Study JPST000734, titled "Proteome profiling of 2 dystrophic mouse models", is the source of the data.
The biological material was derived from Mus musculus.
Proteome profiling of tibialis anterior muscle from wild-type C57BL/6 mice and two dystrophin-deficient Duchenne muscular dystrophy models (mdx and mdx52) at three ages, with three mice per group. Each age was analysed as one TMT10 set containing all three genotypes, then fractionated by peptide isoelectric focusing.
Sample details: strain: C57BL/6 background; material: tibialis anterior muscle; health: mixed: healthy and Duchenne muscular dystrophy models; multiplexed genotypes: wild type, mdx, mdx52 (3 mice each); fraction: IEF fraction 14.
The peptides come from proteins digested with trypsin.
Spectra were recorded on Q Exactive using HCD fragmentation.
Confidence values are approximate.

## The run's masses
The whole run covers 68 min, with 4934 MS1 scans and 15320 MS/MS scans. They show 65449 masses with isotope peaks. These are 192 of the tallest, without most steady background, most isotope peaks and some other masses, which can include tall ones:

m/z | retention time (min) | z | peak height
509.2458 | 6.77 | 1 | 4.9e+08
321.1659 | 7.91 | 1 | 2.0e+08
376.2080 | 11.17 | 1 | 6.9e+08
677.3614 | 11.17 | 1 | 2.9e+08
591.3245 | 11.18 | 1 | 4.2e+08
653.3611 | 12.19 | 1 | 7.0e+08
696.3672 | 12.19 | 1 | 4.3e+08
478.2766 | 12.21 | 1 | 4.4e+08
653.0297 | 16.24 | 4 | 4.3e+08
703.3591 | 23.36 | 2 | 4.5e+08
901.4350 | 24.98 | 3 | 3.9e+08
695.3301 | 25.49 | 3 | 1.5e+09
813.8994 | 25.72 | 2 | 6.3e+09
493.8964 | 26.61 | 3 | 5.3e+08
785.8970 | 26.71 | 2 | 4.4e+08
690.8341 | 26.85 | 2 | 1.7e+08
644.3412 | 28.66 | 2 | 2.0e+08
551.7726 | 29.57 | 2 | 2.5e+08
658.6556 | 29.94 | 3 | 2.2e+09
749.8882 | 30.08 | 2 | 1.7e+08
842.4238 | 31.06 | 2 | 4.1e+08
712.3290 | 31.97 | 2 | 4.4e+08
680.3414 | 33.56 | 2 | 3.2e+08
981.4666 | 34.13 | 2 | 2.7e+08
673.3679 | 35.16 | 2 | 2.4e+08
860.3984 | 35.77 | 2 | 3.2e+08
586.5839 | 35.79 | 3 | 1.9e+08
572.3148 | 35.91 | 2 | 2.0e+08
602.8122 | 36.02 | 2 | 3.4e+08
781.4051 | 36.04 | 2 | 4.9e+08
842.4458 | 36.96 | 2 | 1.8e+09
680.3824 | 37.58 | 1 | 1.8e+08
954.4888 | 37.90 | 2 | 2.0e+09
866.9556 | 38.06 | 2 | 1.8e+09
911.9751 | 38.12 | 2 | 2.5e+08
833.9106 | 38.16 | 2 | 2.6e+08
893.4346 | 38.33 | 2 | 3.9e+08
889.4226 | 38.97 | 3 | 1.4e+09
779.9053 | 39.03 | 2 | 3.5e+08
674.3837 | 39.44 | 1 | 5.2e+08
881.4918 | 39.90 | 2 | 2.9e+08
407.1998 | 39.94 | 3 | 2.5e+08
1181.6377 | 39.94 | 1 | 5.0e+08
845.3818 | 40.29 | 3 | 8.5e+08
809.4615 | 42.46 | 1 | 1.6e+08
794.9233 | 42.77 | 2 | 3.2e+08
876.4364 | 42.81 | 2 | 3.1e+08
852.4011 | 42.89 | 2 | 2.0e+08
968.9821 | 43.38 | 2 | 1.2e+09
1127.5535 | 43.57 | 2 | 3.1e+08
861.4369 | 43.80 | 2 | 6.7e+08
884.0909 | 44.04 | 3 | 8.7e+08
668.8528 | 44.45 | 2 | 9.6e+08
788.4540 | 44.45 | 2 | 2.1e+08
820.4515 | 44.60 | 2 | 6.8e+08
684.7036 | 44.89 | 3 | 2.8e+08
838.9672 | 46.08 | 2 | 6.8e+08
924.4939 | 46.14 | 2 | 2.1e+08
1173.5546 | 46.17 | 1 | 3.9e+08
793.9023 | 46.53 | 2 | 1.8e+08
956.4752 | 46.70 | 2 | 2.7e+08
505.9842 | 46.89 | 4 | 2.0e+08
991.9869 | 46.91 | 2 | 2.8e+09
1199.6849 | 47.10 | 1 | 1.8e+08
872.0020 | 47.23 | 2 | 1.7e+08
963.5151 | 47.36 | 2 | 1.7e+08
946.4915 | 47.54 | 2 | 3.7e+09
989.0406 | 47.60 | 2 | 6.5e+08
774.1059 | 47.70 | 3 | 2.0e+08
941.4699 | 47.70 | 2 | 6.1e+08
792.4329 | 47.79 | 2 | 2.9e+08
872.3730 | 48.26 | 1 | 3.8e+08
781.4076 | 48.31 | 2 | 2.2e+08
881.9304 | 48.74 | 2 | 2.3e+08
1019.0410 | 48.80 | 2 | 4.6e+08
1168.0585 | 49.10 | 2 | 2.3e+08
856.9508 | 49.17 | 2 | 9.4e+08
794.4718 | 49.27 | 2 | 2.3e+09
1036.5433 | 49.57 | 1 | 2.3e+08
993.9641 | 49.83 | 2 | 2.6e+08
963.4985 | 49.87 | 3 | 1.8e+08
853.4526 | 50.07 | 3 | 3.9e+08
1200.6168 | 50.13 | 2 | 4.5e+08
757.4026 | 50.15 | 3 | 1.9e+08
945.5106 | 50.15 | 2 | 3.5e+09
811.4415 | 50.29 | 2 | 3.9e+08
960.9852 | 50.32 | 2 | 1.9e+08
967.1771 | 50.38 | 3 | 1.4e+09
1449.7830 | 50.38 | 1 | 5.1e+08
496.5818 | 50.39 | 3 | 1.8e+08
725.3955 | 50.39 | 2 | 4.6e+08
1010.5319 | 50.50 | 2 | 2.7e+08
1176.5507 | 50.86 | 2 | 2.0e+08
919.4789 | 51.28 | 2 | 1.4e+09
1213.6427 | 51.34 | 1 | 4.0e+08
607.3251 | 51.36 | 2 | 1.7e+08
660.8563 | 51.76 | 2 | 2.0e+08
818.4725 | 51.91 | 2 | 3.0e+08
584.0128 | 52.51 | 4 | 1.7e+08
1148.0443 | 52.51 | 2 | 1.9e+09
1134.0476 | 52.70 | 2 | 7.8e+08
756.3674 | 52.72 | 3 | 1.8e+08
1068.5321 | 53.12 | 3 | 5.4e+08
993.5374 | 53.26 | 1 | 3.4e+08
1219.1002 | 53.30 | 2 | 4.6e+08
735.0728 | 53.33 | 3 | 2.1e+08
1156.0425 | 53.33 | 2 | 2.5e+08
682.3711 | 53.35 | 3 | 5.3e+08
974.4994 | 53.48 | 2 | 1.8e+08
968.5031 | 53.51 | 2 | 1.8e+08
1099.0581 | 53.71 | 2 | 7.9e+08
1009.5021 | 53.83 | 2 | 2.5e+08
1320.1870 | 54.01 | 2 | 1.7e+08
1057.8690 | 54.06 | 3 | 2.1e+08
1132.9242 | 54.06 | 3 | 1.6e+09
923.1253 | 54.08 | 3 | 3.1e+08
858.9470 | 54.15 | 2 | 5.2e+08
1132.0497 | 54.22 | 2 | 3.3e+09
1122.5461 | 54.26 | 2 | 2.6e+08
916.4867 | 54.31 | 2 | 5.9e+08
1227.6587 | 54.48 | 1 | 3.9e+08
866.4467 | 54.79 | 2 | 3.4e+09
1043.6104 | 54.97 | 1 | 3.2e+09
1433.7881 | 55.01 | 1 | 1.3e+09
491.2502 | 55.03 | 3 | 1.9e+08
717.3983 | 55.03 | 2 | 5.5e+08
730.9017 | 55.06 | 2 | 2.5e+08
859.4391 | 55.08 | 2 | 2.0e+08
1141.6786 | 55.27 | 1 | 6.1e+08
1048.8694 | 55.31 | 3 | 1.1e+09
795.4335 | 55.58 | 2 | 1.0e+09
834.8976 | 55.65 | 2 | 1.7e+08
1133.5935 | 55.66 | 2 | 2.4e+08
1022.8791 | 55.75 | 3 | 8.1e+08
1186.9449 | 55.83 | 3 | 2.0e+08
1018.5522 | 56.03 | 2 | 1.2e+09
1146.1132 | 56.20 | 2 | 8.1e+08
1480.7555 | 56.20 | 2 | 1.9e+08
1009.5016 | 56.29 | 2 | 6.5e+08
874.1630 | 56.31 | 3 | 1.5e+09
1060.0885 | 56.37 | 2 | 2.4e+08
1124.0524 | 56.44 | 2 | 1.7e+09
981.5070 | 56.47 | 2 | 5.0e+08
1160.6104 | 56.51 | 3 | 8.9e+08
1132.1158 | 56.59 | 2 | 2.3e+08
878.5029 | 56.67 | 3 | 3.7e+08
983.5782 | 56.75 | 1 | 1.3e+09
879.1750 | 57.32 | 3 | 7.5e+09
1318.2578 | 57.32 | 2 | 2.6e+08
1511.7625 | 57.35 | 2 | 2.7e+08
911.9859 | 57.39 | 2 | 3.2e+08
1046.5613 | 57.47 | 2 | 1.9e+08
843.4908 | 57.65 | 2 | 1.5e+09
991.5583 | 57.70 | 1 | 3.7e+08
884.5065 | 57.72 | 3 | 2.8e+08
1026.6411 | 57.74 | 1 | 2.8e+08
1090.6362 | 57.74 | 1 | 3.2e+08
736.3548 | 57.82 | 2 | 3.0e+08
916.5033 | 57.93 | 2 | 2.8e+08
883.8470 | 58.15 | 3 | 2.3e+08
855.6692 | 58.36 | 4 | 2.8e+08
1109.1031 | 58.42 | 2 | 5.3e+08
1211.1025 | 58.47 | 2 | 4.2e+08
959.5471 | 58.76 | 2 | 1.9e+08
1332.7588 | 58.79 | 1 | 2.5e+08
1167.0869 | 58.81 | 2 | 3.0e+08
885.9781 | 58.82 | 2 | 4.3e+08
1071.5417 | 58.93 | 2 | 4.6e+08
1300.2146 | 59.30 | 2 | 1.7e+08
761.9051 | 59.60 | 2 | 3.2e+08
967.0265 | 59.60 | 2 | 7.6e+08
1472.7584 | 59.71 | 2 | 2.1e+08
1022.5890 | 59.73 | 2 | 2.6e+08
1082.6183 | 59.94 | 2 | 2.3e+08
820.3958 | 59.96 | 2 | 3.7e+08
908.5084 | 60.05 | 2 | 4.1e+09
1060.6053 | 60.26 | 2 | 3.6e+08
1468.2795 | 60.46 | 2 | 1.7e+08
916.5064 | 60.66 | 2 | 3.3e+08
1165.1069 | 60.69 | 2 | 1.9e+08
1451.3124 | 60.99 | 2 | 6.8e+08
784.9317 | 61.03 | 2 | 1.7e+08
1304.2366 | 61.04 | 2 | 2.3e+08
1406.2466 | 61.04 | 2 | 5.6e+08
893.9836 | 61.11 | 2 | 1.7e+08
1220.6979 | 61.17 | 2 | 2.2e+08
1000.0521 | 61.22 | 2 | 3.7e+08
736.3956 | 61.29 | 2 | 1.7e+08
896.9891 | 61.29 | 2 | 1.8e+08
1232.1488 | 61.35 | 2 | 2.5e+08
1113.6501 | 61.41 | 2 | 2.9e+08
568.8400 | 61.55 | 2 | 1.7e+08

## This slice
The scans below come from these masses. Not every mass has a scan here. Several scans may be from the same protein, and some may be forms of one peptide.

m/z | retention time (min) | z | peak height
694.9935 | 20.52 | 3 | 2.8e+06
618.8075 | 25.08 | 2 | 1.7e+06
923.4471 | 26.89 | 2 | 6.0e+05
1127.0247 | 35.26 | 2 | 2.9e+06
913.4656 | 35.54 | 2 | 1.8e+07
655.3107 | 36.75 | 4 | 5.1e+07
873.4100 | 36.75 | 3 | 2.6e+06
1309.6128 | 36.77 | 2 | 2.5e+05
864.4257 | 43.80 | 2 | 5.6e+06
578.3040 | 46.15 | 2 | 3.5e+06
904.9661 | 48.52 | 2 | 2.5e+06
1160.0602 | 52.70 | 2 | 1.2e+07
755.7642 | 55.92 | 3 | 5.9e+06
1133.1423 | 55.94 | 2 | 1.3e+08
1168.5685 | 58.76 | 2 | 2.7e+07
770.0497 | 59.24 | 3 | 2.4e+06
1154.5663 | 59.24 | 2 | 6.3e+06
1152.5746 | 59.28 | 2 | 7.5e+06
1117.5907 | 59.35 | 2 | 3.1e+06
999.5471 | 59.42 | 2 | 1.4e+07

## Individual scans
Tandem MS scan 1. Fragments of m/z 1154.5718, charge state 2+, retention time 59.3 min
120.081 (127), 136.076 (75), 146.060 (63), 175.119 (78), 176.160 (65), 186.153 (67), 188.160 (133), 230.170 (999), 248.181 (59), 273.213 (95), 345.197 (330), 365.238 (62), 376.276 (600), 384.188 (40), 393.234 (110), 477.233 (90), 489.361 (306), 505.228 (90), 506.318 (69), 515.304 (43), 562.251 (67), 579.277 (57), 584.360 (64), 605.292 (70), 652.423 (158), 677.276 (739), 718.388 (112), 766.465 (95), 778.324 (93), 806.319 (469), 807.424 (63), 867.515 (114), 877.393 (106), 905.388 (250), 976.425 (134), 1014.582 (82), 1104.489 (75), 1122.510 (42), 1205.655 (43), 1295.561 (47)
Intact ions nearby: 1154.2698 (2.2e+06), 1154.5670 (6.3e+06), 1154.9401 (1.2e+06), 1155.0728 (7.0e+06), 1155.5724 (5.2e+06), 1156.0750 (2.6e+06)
Best match: (tmt)-DC(cam)GDEVAQW(kyn)FTNYLK(tmt) (90%)
From: Mitochondrial amidoxime reducing component 2 (Mtarc2, Q922Q1)
Labelled peaks: 120.081 (F immonium) | 136.076 (Y immonium) | 230.170 (whole tag) | 345.197 (b1+) | 376.276 (y1+) | 477.233 (a2+) | 489.361 (y2+) | 505.228 (b2+) | 562.251 (b3+) | 652.423 (y3+) | 677.276 (b4+) | 766.465 (y4+) | 778.324 (a5+) | 806.319 (b5+) | 807.424 (y11-H2O++) | 867.515 (y5+) | 877.393 (a6+) | 905.388 (b6+) | 976.425 (b7+) | 1014.582 (y6+) | 1104.489 (b8+)

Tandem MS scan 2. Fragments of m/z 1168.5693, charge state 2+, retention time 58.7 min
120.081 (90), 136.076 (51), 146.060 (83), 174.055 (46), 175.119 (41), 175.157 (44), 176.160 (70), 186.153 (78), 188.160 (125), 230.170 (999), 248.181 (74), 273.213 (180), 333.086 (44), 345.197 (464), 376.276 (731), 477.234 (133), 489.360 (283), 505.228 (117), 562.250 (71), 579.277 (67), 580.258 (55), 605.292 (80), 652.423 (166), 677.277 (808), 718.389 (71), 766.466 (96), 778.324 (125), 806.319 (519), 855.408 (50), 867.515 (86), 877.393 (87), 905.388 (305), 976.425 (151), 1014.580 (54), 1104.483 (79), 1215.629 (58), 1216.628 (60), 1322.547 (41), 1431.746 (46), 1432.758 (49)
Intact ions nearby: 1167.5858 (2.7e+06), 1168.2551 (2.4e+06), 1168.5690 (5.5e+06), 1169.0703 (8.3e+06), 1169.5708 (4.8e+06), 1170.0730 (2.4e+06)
Relative to scan 1, this peptide measures about 28.00 Da heavier. The peaks in common include scan 1's b7+, b8+, y1+, y2+, y3+, y4+, y5+ and y6+.
Best match: (tmt)-DC(cam)GDEVAQW(diox)FTNYLK(tmt) (90%)
From: Mitochondrial amidoxime reducing component 2 (Mtarc2, Q922Q1)
Labelled peaks: 120.081 (F immonium) | 136.076 (Y immonium) | 230.170 (whole tag) | 333.086 (internal C(cam)GD) | 345.197 (b1+) | 376.276 (y1+) | 477.234 (a2+) | 489.360 (y2+) | 505.228 (b2+) | 562.250 (b3+) | 652.423 (y3+) | 677.277 (b4+) | 766.466 (y4+) | 778.324 (a5+) | 806.319 (b5+) | 867.515 (y5+) | 877.393 (a6+) | 905.388 (b6+) | 976.425 (b7+) | 1014.580 (y6+) | 1104.483 (b8+) | 1215.629 (y7-NH3+) | 1216.628 (y7-NH3+ iso1) | 1322.547 (b9+) | 1431.746 (y9+) | 1432.758 (y9+ iso1)

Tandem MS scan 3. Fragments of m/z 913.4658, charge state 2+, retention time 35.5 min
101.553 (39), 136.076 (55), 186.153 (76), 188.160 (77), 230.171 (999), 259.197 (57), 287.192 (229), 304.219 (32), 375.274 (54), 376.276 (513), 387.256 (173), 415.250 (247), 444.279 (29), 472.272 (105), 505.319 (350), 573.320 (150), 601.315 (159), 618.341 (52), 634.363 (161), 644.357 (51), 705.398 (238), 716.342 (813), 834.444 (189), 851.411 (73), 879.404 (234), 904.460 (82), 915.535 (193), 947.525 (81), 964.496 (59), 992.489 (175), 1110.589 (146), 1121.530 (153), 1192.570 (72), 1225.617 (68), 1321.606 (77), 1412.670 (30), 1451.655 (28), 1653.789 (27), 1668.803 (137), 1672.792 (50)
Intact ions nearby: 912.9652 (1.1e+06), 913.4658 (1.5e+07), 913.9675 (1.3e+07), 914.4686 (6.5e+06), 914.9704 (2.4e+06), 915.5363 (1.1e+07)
Best match: (tmt)-GQGEDYIEAEEK(tmt) (99%)
From: Nesprin-2 (Syne2, Q6ZWQ0)
Labelled peaks: 136.076 (Y immonium) | 230.171 (whole tag) | 259.197 (a1+) | 287.192 (b1+) | 376.276 (y1+) | 387.256 (a2+) | 415.250 (b2+) | 444.279 (a3+) | 472.272 (b3+) | 505.319 (y2+) | 573.320 (a4+) | 601.315 (b4+) | 634.363 (y3+) | 705.398 (y4+) | 716.342 (b5+) | 834.444 (y5+) | 851.411 (a6+) | 879.404 (b6+) | 904.460 (prec-H2O++) | 947.525 (y6+) | 964.496 (a7+) | 992.489 (b7+) | 1110.589 (y7+) | 1121.530 (b8+) | 1192.570 (b9+) | 1225.617 (y8+) | 1321.606 (b10+)

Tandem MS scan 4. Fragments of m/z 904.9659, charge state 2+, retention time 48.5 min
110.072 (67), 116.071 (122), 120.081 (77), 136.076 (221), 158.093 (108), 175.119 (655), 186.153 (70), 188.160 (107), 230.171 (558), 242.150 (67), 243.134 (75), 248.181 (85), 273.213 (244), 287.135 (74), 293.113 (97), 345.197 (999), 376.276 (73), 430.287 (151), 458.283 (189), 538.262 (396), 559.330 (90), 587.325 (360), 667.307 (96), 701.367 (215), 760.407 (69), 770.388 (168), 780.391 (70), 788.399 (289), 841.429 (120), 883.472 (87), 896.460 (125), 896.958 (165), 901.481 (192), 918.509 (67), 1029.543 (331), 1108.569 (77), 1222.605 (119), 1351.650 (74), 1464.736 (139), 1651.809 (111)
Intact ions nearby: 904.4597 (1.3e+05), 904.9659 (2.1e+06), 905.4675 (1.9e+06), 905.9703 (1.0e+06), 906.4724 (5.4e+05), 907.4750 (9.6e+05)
Best match: (tmt)-DLENSLQIEAYER (99%)
From: Serine/threonine-protein kinase MRCK beta (Cdc42bpb, Q7TT50)
Labelled peaks: 136.076 (Y immonium) | 158.093 (y1-NH3+) | 175.119 (y1+) | 230.171 (whole tag) | 242.150 (internal LQ) | 243.134 (internal LE) | 287.135 (y2-NH3+) | 293.113 (internal YE) | 345.197 (b1+) | 430.287 (a2+) | 458.283 (b2+) | 538.262 (y4+) | 559.330 (a3+) | 587.325 (b3+) | 667.307 (y5+) | 701.367 (b4+) | 760.407 (a5+) | 770.388 (b5-H2O+) | 780.391 (y6+) | 788.399 (b5+) | 883.472 (b6-H2O+) | 896.460 (prec-NH3++) | 896.958 (prec-NH3++ iso1) | 901.481 (b6+) | 1029.543 (b7+) | 1108.569 (y9+) | 1222.605 (y10+) | 1351.650 (y11+) | 1464.736 (y12+)

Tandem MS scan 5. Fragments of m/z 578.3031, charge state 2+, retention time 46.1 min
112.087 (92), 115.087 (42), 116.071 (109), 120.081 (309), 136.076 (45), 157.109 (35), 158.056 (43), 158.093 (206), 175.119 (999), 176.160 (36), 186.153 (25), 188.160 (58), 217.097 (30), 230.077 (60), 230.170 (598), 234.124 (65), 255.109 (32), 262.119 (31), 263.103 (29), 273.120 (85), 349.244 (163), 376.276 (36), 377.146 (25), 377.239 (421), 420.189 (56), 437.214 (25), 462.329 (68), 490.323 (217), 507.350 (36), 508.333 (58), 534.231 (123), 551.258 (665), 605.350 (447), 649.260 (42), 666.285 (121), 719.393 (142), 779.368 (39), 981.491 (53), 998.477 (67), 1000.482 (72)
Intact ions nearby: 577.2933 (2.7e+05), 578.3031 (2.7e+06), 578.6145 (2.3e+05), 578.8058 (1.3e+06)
Best match: (tmt)-FLN(deam)NFDR (99%)
From: 1,4-alpha-glucan-branching enzyme (Gbe1, Q9D6Y9)
Labelled peaks: 112.087 (R-NH3 immonium) | 120.081 (F immonium) | 157.109 (y1-H2O+) | 158.093 (y1-NH3+) | 175.119 (y1+) | 230.077 (internal N(deam)N) | 230.170 (whole tag) | 234.124 (internal NF-CO) | 262.119 (internal NF) | 263.103 (internal FD) | 273.120 (y2-NH3+) | 349.244 (a1+) | 377.146 (internal N(deam)NF) | 377.239 (b1+) | 420.189 (y3-NH3+) | 437.214 (y3+) | 462.329 (a2+) | 490.323 (b2+) | 534.231 (y4-NH3+) | 551.258 (y4+) | 605.350 (b3+) | 649.260 (y5-NH3+) | 666.285 (y5+) | 719.393 (b4+) | 779.368 (y6+) | 981.491 (b6+)

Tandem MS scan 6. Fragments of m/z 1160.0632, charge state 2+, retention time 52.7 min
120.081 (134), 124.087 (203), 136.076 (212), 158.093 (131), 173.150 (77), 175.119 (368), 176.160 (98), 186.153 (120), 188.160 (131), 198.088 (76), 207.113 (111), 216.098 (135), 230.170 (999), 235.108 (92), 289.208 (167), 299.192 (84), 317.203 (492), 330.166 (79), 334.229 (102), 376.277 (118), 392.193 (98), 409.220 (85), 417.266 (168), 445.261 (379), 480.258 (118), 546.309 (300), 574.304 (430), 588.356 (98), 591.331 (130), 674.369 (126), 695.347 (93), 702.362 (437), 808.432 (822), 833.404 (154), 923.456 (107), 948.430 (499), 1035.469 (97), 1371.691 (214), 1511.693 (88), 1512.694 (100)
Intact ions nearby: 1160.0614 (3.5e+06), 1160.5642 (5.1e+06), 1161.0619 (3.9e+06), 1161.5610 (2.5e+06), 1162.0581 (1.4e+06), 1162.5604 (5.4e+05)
Best match: (tmt)-SQEQMDSFTLDINTAYAR (99%)
From: MICOS complex subunit Mic60 (Immt, Q8CAQ8)
Labelled peaks: 120.081 (F immonium) | 136.076 (Y immonium) | 158.093 (y1-NH3+) | 175.119 (y1+) | 198.088 (internal NT-H2O) | 207.113 (internal SF-CO) | 216.098 (internal NT) | 230.170 (whole tag) | 235.108 (internal SF) | 289.208 (a1+) | 317.203 (b1+) | 330.166 (internal TLD) | 392.193 (y3-NH3+) | 409.220 (y3+) | 417.266 (a2+) | 445.261 (b2+) | 480.258 (y4+) | 546.309 (a3+) | 574.304 (b3+) | 674.369 (a4+) | 695.347 (y6+) | 702.362 (b4+) | 808.432 (y7+) | 833.404 (b5+) | 923.456 (y8+) | 948.430 (b6+) | 1035.469 (b7+) | 1371.691 (y12+) | 1511.693 (b11+) | 1512.694 (b11+ iso1)

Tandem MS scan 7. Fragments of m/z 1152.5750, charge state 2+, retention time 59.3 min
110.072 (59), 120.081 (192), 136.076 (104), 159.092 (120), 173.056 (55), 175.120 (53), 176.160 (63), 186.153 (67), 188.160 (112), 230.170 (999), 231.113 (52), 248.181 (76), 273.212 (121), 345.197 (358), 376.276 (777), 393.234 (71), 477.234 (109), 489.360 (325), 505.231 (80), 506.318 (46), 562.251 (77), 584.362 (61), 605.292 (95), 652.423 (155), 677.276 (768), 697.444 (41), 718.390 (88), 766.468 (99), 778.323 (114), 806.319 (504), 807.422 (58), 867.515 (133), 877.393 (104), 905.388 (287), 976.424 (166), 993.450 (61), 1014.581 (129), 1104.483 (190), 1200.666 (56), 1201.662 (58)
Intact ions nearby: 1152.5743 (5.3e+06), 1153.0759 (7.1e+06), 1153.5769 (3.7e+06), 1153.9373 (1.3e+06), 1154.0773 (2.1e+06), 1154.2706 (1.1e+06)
Relative to scan 1, the neutral mass is about 3.99 Da lighter. The peaks in common include that scan's b7+, b8+, y1+, y2+, y3+, y4+, y5+ and y6+.
Best match: (tmt)-DC(cam)GDEVAQWFTNYLK(tmt) (99%)
From: Mitochondrial amidoxime reducing component 2 (Mtarc2, Q922Q1)
Labelled peaks: 120.081 (F immonium) | 136.076 (Y immonium) | 159.092 (W immonium) | 173.056 (internal GD) | 230.170 (whole tag) | 345.197 (b1+) | 376.276 (y1+) | 477.234 (a2+) | 489.360 (y2+) | 505.231 (b2+) | 562.251 (b3+) | 652.423 (y3+) | 677.276 (b4+) | 766.468 (y4+) | 778.323 (a5+) | 806.319 (b5+) | 867.515 (y5+) | 877.393 (a6+) | 905.388 (b6+) | 976.424 (b7+) | 1014.581 (y6+) | 1104.483 (b8+) | 1200.666 (y7+) | 1201.662 (y7+ iso1)

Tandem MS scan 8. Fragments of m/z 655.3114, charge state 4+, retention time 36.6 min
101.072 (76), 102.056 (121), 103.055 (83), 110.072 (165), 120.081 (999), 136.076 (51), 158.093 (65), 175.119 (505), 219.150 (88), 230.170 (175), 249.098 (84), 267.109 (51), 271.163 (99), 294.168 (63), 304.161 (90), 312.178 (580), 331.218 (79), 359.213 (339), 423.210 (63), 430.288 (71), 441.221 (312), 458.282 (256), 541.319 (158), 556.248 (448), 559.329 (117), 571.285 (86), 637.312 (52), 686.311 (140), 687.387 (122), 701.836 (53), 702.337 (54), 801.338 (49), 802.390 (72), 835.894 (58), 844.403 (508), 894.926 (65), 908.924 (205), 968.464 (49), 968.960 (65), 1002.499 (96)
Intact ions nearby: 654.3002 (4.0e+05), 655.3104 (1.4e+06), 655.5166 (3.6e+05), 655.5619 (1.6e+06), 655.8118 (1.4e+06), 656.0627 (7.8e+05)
Best match: (tmt)-EVTQAEDDRELGDEFVDEHR (99%)
From: Fibronectin type III and SPRY domain-containing protein 2 (Fsd2, Q8BZ52)
Labelled peaks: 101.072 (Q immonium) | 102.056 (E immonium) | 110.072 (H immonium) | 120.081 (F immonium) | 158.093 (y1-NH3+) | 175.119 (y1+) | 230.170 (whole tag) | 249.098 (internal EH-H2O) | 267.109 (internal EH) | 294.168 (y2-H2O+) | 312.178 (y2+) | 331.218 (a1+) | 359.213 (b1+) | 423.210 (y3-H2O+) | 430.288 (a2+) | 441.221 (y3+) | 458.282 (b2+) | 541.319 (b3-H2O+) | 556.248 (y4+) | 559.329 (b3+) | 637.312 (b9++) | 687.387 (b4+) | 701.836 (b10++) | 702.337 (b10++ iso1) | 802.390 (y6+) | 835.894 (b13-NH3++) | 844.403 (b13++) | 908.924 (b14++) | 1002.499 (b7+)

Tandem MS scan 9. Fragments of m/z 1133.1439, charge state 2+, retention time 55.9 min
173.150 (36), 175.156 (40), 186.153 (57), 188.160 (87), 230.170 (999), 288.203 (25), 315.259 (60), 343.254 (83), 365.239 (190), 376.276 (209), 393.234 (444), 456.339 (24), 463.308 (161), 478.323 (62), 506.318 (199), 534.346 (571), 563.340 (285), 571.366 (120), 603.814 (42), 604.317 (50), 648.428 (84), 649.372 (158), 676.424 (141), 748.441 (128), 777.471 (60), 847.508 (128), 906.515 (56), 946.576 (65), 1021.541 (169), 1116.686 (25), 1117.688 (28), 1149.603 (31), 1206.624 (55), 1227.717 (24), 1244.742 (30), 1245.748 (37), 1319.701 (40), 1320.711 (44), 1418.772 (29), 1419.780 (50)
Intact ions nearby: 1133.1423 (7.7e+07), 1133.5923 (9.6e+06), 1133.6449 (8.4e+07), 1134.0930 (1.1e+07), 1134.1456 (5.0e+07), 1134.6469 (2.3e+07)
Best match: (tmt)-YLGLTEDQGLVVVDASK(tmt) (99%)
From: Ryanodine receptor 1 (Ryr1, E9PZQ0)
Labelled peaks: 230.170 (whole tag) | 365.239 (a1+) | 376.276 (y1+) | 393.234 (b1+) | 463.308 (y2+) | 478.323 (a2+) | 506.318 (b2+) | 534.346 (y3+) | 563.340 (b3+) | 648.428 (a4+) | 649.372 (y4+) | 676.424 (b4+) | 748.441 (y5+) | 777.471 (b5+) | 847.508 (y6+) | 906.515 (b6+) | 946.576 (y7+) | 1021.541 (b7+) | 1116.686 (y9+) | 1117.688 (y9+ iso1) | 1149.603 (b8+) | 1206.624 (b9+) | 1227.717 (y10-NH3+) | 1244.742 (y10+) | 1245.748 (y10+ iso1) | 1319.701 (b10+) | 1320.711 (b10+ iso1) | 1418.772 (b11+)

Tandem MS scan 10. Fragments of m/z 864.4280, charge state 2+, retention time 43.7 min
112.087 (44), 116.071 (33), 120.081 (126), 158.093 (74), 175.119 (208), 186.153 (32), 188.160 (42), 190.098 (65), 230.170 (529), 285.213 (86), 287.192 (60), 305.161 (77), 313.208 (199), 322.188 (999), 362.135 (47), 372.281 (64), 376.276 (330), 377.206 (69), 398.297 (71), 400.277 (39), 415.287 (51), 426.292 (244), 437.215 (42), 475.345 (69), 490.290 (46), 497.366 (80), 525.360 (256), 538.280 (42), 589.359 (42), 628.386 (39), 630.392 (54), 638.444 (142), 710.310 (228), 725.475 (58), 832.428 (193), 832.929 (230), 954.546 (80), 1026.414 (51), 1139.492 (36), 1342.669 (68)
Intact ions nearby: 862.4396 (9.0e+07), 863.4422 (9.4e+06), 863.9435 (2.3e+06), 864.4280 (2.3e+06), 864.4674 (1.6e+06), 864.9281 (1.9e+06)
Best match: (tmt)-M(ox)LVISGGDGSEDFR (99%)
From: Rho guanine nucleotide exchange factor 17 (Arhgef17, Q80U35)
Labelled peaks: 112.087 (R-NH3 immonium) | 120.081 (F immonium) | 158.093 (y1-NH3+) | 175.119 (y1+) | 230.170 (whole tag) | 305.161 (y2-NH3+) | 322.188 (y2+) | 377.206 (b1+) | 426.292 (b2-CH4SO+) | 437.215 (y3+) | 490.290 (b2+) | 525.360 (b3-CH4SO+) | 589.359 (b3+) | 638.444 (b4-CH4SO+) | 710.310 (y6+) | 725.475 (b5-CH4SO+) | 832.428 (prec-CH4SO++) | 832.929 (prec-CH4SO++ iso1) | 954.546 (b8-CH4SO+) | 1026.414 (y10+) | 1139.492 (y11+) | 1342.669 (b12-CH4SO+)

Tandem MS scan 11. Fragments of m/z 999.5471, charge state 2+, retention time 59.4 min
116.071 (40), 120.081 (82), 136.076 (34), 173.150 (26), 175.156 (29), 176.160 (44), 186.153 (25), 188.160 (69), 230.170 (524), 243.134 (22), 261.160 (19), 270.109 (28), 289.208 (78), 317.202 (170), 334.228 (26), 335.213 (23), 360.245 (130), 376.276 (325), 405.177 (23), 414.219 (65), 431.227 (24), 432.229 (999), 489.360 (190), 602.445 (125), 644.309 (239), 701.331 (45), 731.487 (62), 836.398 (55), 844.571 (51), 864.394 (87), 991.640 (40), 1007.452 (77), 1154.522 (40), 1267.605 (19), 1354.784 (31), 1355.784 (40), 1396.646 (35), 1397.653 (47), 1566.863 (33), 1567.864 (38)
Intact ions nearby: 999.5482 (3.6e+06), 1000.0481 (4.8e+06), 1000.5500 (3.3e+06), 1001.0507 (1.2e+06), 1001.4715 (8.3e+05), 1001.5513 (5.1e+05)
Best match: (tmt)-SDPDGYE(me)FLEILK(tmt) (90%)
From: Calsequestrin-2 (Casq2, O09161)
Labelled peaks: 120.081 (F immonium) | 136.076 (Y immonium) | 230.170 (whole tag) | 243.134 (internal LE) | 261.160 (internal FL) | 270.109 (internal PDG) | 289.208 (a1+) | 317.202 (b1+) | 376.276 (y1+) | 414.219 (b2-H2O+) | 432.229 (b2+) | 489.360 (y2+) | 602.445 (y3+) | 644.309 (b4+) | 701.331 (b5+) | 731.487 (y4+) | 836.398 (a6+) | 844.571 (y5+) | 864.394 (b6+) | 991.640 (y6+) | 1007.452 (b7+) | 1154.522 (b8+) | 1267.605 (b9+) | 1354.784 (y9+) | 1355.784 (y9+ iso1) | 1396.646 (b10+) | 1397.653 (b10+ iso1) | 1566.863 (y11+) | 1567.864 (y11+ iso1)

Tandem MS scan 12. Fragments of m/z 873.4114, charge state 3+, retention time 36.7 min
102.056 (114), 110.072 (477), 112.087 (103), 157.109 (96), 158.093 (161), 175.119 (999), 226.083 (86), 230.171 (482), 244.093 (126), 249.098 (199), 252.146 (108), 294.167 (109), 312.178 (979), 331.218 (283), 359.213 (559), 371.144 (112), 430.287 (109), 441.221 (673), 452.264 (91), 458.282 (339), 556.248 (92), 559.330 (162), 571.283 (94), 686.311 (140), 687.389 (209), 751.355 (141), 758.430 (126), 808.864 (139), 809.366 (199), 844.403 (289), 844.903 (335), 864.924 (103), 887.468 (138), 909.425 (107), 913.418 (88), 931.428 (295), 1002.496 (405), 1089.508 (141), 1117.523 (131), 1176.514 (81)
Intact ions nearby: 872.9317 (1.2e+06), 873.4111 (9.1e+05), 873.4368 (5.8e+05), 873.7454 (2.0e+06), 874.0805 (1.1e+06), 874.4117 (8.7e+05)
The same neutral mass as scan 8, in a different charge state and at about the same time. The peaks in common include scan 8's b3+, b4+, b7+, b13++, y1+, y2+, y3+ and y4+.
Best match: (tmt)-EVTQAEDDRELGDEFVDEHR (99%)
From: Fibronectin type III and SPRY domain-containing protein 2 (Fsd2, Q8BZ52)
Labelled peaks: 102.056 (E immonium) | 110.072 (H immonium) | 112.087 (R-NH3 immonium) | 157.109 (y1-H2O+) | 158.093 (y1-NH3+) | 175.119 (y1+) | 230.171 (whole tag) | 294.167 (y2-H2O+) | 312.178 (y2+) | 331.218 (a1+) | 359.213 (b1+) | 430.287 (a2+) | 441.221 (y3+) | 458.282 (b2+) | 556.248 (y4+) | 559.330 (b3+) | 687.389 (b4+) | 751.355 (y12++) | 758.430 (b5+) | 808.864 (y13++) | 809.366 (y13++ iso1) | 844.403 (b13++) | 844.903 (b13++ iso1) | 887.468 (b6+) | 913.418 (y7-H2O+) | 931.428 (y7+) | 1002.496 (b7+) | 1089.508 (b17++) | 1117.523 (b8+)

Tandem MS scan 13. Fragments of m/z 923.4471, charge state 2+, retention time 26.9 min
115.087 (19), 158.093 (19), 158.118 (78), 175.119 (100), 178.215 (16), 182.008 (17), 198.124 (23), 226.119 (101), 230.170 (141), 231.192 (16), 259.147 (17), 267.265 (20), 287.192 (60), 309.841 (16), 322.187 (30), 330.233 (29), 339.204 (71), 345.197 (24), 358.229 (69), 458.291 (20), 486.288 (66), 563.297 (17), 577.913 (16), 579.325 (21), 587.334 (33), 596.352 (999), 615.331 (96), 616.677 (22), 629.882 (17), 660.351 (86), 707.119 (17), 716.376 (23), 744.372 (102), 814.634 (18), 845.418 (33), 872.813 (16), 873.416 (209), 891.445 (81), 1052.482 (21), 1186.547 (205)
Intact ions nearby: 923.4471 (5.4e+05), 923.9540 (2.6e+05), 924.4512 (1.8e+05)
Best match: (tmt)-GAQEEEPTDPQLM(ox)R (99%)
From: Pre-B-cell leukemia transcription factor 1 (Pbx1, P41778)
Labelled peaks: 158.093 (y1-NH3+) | 175.119 (y1+) | 230.170 (whole tag) | 287.192 (b1+) | 330.233 (a2+) | 339.204 (internal PQL) | 358.229 (b2+) | 458.291 (a3+) | 486.288 (b3+) | 563.297 (y4+) | 587.334 (a4+) | 596.352 (y5-CH4SO+) | 615.331 (b4+) | 660.351 (y5+) | 716.376 (a5+) | 744.372 (b5+) | 845.418 (a6+) | 873.416 (b6+) | 891.445 (prec-CH4SO++) | 1186.547 (b9+)

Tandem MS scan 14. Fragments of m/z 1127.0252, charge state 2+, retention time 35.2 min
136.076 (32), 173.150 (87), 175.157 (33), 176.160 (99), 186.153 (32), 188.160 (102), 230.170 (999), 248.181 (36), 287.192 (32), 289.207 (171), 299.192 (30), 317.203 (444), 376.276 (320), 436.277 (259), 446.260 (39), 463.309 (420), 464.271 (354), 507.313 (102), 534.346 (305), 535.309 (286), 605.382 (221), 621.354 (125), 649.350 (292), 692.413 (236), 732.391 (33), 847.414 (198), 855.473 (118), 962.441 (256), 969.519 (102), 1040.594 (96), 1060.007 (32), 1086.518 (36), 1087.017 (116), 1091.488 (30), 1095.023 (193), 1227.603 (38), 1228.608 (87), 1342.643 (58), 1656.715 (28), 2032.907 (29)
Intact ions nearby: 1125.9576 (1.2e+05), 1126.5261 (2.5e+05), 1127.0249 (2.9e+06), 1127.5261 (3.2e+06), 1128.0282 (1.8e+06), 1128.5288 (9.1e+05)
Best match: (tmt)-SFANM(ox)DDEENYSAASK(tmt) (99%)
From: Centromere/kinetochore protein zw10 homolog (Zw10, O54692)
Labelled peaks: 136.076 (Y immonium) | 230.170 (whole tag) | 289.207 (a1+) | 317.203 (b1+) | 376.276 (y1+) | 436.277 (a2+) | 446.260 (b2-H2O+) | 463.309 (y2+) | 464.271 (b2+) | 507.313 (a3+) | 534.346 (y3+) | 535.309 (b3+) | 605.382 (y4+) | 621.354 (a4+) | 649.350 (b4+) | 692.413 (y5+) | 732.391 (b5-CH4SO+) | 847.414 (b6-CH4SO+) | 855.473 (y6+) | 962.441 (b7-CH4SO+) | 969.519 (y7+) | 1091.488 (b8-CH4SO+) | 1095.023 (prec-CH4SO++) | 1227.603 (y9+) | 1342.643 (y10+)

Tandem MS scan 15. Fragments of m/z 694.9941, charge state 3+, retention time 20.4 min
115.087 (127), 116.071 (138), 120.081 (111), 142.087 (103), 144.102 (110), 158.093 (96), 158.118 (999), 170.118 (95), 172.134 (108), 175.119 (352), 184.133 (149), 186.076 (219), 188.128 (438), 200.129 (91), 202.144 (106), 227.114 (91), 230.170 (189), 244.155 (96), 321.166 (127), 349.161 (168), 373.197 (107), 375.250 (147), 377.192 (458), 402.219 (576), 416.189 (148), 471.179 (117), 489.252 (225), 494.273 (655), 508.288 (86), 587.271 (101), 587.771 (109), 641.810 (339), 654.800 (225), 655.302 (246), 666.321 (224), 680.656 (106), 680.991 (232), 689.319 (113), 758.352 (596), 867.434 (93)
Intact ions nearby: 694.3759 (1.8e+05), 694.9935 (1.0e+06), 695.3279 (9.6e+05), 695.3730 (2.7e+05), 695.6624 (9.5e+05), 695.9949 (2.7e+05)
Best match: (tmt)-GDSPGDSRGDSRGDFATR at M+1 (75%); anything else (25%)
From: Fibrinogen alpha chain (Fga, E9PV24), if the peptide is right
Labelled peaks: 120.081 (F immonium) | 158.093 (y1-NH3+) | 175.119 (y1+) | 230.170 (whole tag) | 402.219 (b2+) | 416.189 (internal GDSR) | 489.252 (b3+) | 494.273 (y4+) | 587.271 (b10++) | 587.771 (b10++ iso1) | 666.321 (y6+) | 758.352 (b6+)

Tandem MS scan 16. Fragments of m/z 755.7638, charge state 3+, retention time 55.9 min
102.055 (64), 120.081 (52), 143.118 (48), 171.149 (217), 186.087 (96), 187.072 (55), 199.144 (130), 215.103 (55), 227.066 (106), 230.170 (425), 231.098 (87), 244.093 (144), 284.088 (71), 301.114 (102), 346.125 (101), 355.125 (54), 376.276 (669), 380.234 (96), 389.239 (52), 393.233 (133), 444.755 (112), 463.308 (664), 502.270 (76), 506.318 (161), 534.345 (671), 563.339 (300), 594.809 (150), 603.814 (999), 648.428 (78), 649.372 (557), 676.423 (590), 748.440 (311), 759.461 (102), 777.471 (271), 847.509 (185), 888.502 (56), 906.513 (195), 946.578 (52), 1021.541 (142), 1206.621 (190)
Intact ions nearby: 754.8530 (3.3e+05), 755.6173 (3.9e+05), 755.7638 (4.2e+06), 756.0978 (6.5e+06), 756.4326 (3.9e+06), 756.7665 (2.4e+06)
Same neutral mass as scan 9, in a different charge state and at about the same time. The peaks in common include scan 9's b9+, y1+, y2+, y3+, y4+, y5+, y6+ and y7+.
Best match: (tmt)-YLGLTEDQGLVVVDASK(tmt) (99%)
From: Ryanodine receptor 1 (Ryr1, E9PZQ0)
Labelled peaks: 102.055 (E immonium) | 171.149 (internal VV-CO) | 186.087 (internal QG) | 187.072 (internal DA) | 199.144 (internal VV) | 215.103 (internal VD) | 230.170 (whole tag) | 231.098 (internal TE) | 244.093 (internal DQ) | 301.114 (internal DQG) | 346.125 (internal TED) | 376.276 (y1+) | 393.233 (b1+) | 463.308 (y2+) | 506.318 (b2+) | 534.345 (y3+) | 563.339 (b3+) | 648.428 (a4+) | 649.372 (y4+) | 676.423 (b4+) | 748.440 (y5+) | 759.461 (b5-H2O+) | 777.471 (b5+) | 847.509 (y6+) | 888.502 (b6-H2O+) | 906.513 (b6+) | 946.578 (y7+) | 1021.541 (b7+) | 1206.621 (b9+)

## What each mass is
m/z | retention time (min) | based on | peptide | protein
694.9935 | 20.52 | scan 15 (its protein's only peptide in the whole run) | (tmt)-GDSPGDSRGDSRGDFATR at M+1 (uncertain) | Fga, if the peptide is right (rests on one peptide)
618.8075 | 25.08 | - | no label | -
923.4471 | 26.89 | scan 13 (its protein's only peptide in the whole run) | (tmt)-GAQEEEPTDPQLM(ox)R | Pbx1 (rests on one peptide)
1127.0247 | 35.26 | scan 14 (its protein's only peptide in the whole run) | (tmt)-SFANM(ox)DDEENYSAASK(tmt) | Zw10 (rests on one peptide)
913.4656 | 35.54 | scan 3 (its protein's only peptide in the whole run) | (tmt)-GQGEDYIEAEEK(tmt) | Syne2 (rests on one peptide)
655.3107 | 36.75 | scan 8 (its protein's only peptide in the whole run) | (tmt)-EVTQAEDDRELGDEFVDEHR | Fsd2 (rests on one peptide)
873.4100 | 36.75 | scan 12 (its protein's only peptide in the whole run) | (tmt)-EVTQAEDDRELGDEFVDEHR | Fsd2 (rests on one peptide)
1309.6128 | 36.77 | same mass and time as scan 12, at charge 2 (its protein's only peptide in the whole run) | (tmt)-EVTQAEDDRELGDEFVDEHR | Fsd2 (rests on one peptide)
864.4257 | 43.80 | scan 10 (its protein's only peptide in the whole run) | (tmt)-M(ox)LVISGGDGSEDFR | Arhgef17 (rests on one peptide)
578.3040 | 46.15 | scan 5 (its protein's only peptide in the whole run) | (tmt)-FLN(deam)NFDR | Gbe1 (rests on one peptide)
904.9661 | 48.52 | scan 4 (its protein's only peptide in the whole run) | (tmt)-DLENSLQIEAYER | Cdc42bpb (rests on one peptide)
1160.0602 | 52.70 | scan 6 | (tmt)-SQEQMDSFTLDINTAYAR | Immt
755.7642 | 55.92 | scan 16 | (tmt)-YLGLTEDQGLVVVDASK(tmt) | Ryr1
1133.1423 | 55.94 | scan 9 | (tmt)-YLGLTEDQGLVVVDASK(tmt) | Ryr1
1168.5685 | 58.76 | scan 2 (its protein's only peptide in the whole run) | (tmt)-DC(cam)GDEVAQW(diox)FTNYLK(tmt) | Mtarc2 (rests on one peptide)
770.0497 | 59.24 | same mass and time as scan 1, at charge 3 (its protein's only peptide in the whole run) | (tmt)-DC(cam)GDEVAQW(kyn)FTNYLK(tmt) | Mtarc2 (rests on one peptide)
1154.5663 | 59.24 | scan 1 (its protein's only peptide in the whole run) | (tmt)-DC(cam)GDEVAQW(kyn)FTNYLK(tmt) | Mtarc2 (rests on one peptide)
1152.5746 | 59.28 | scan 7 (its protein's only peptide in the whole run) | (tmt)-DC(cam)GDEVAQWFTNYLK(tmt) | Mtarc2 (rests on one peptide)
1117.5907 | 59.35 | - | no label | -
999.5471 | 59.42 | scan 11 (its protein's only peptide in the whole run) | (tmt)-SDPDGYE(me)FLEILK(tmt) | Casq2 (rests on one peptide)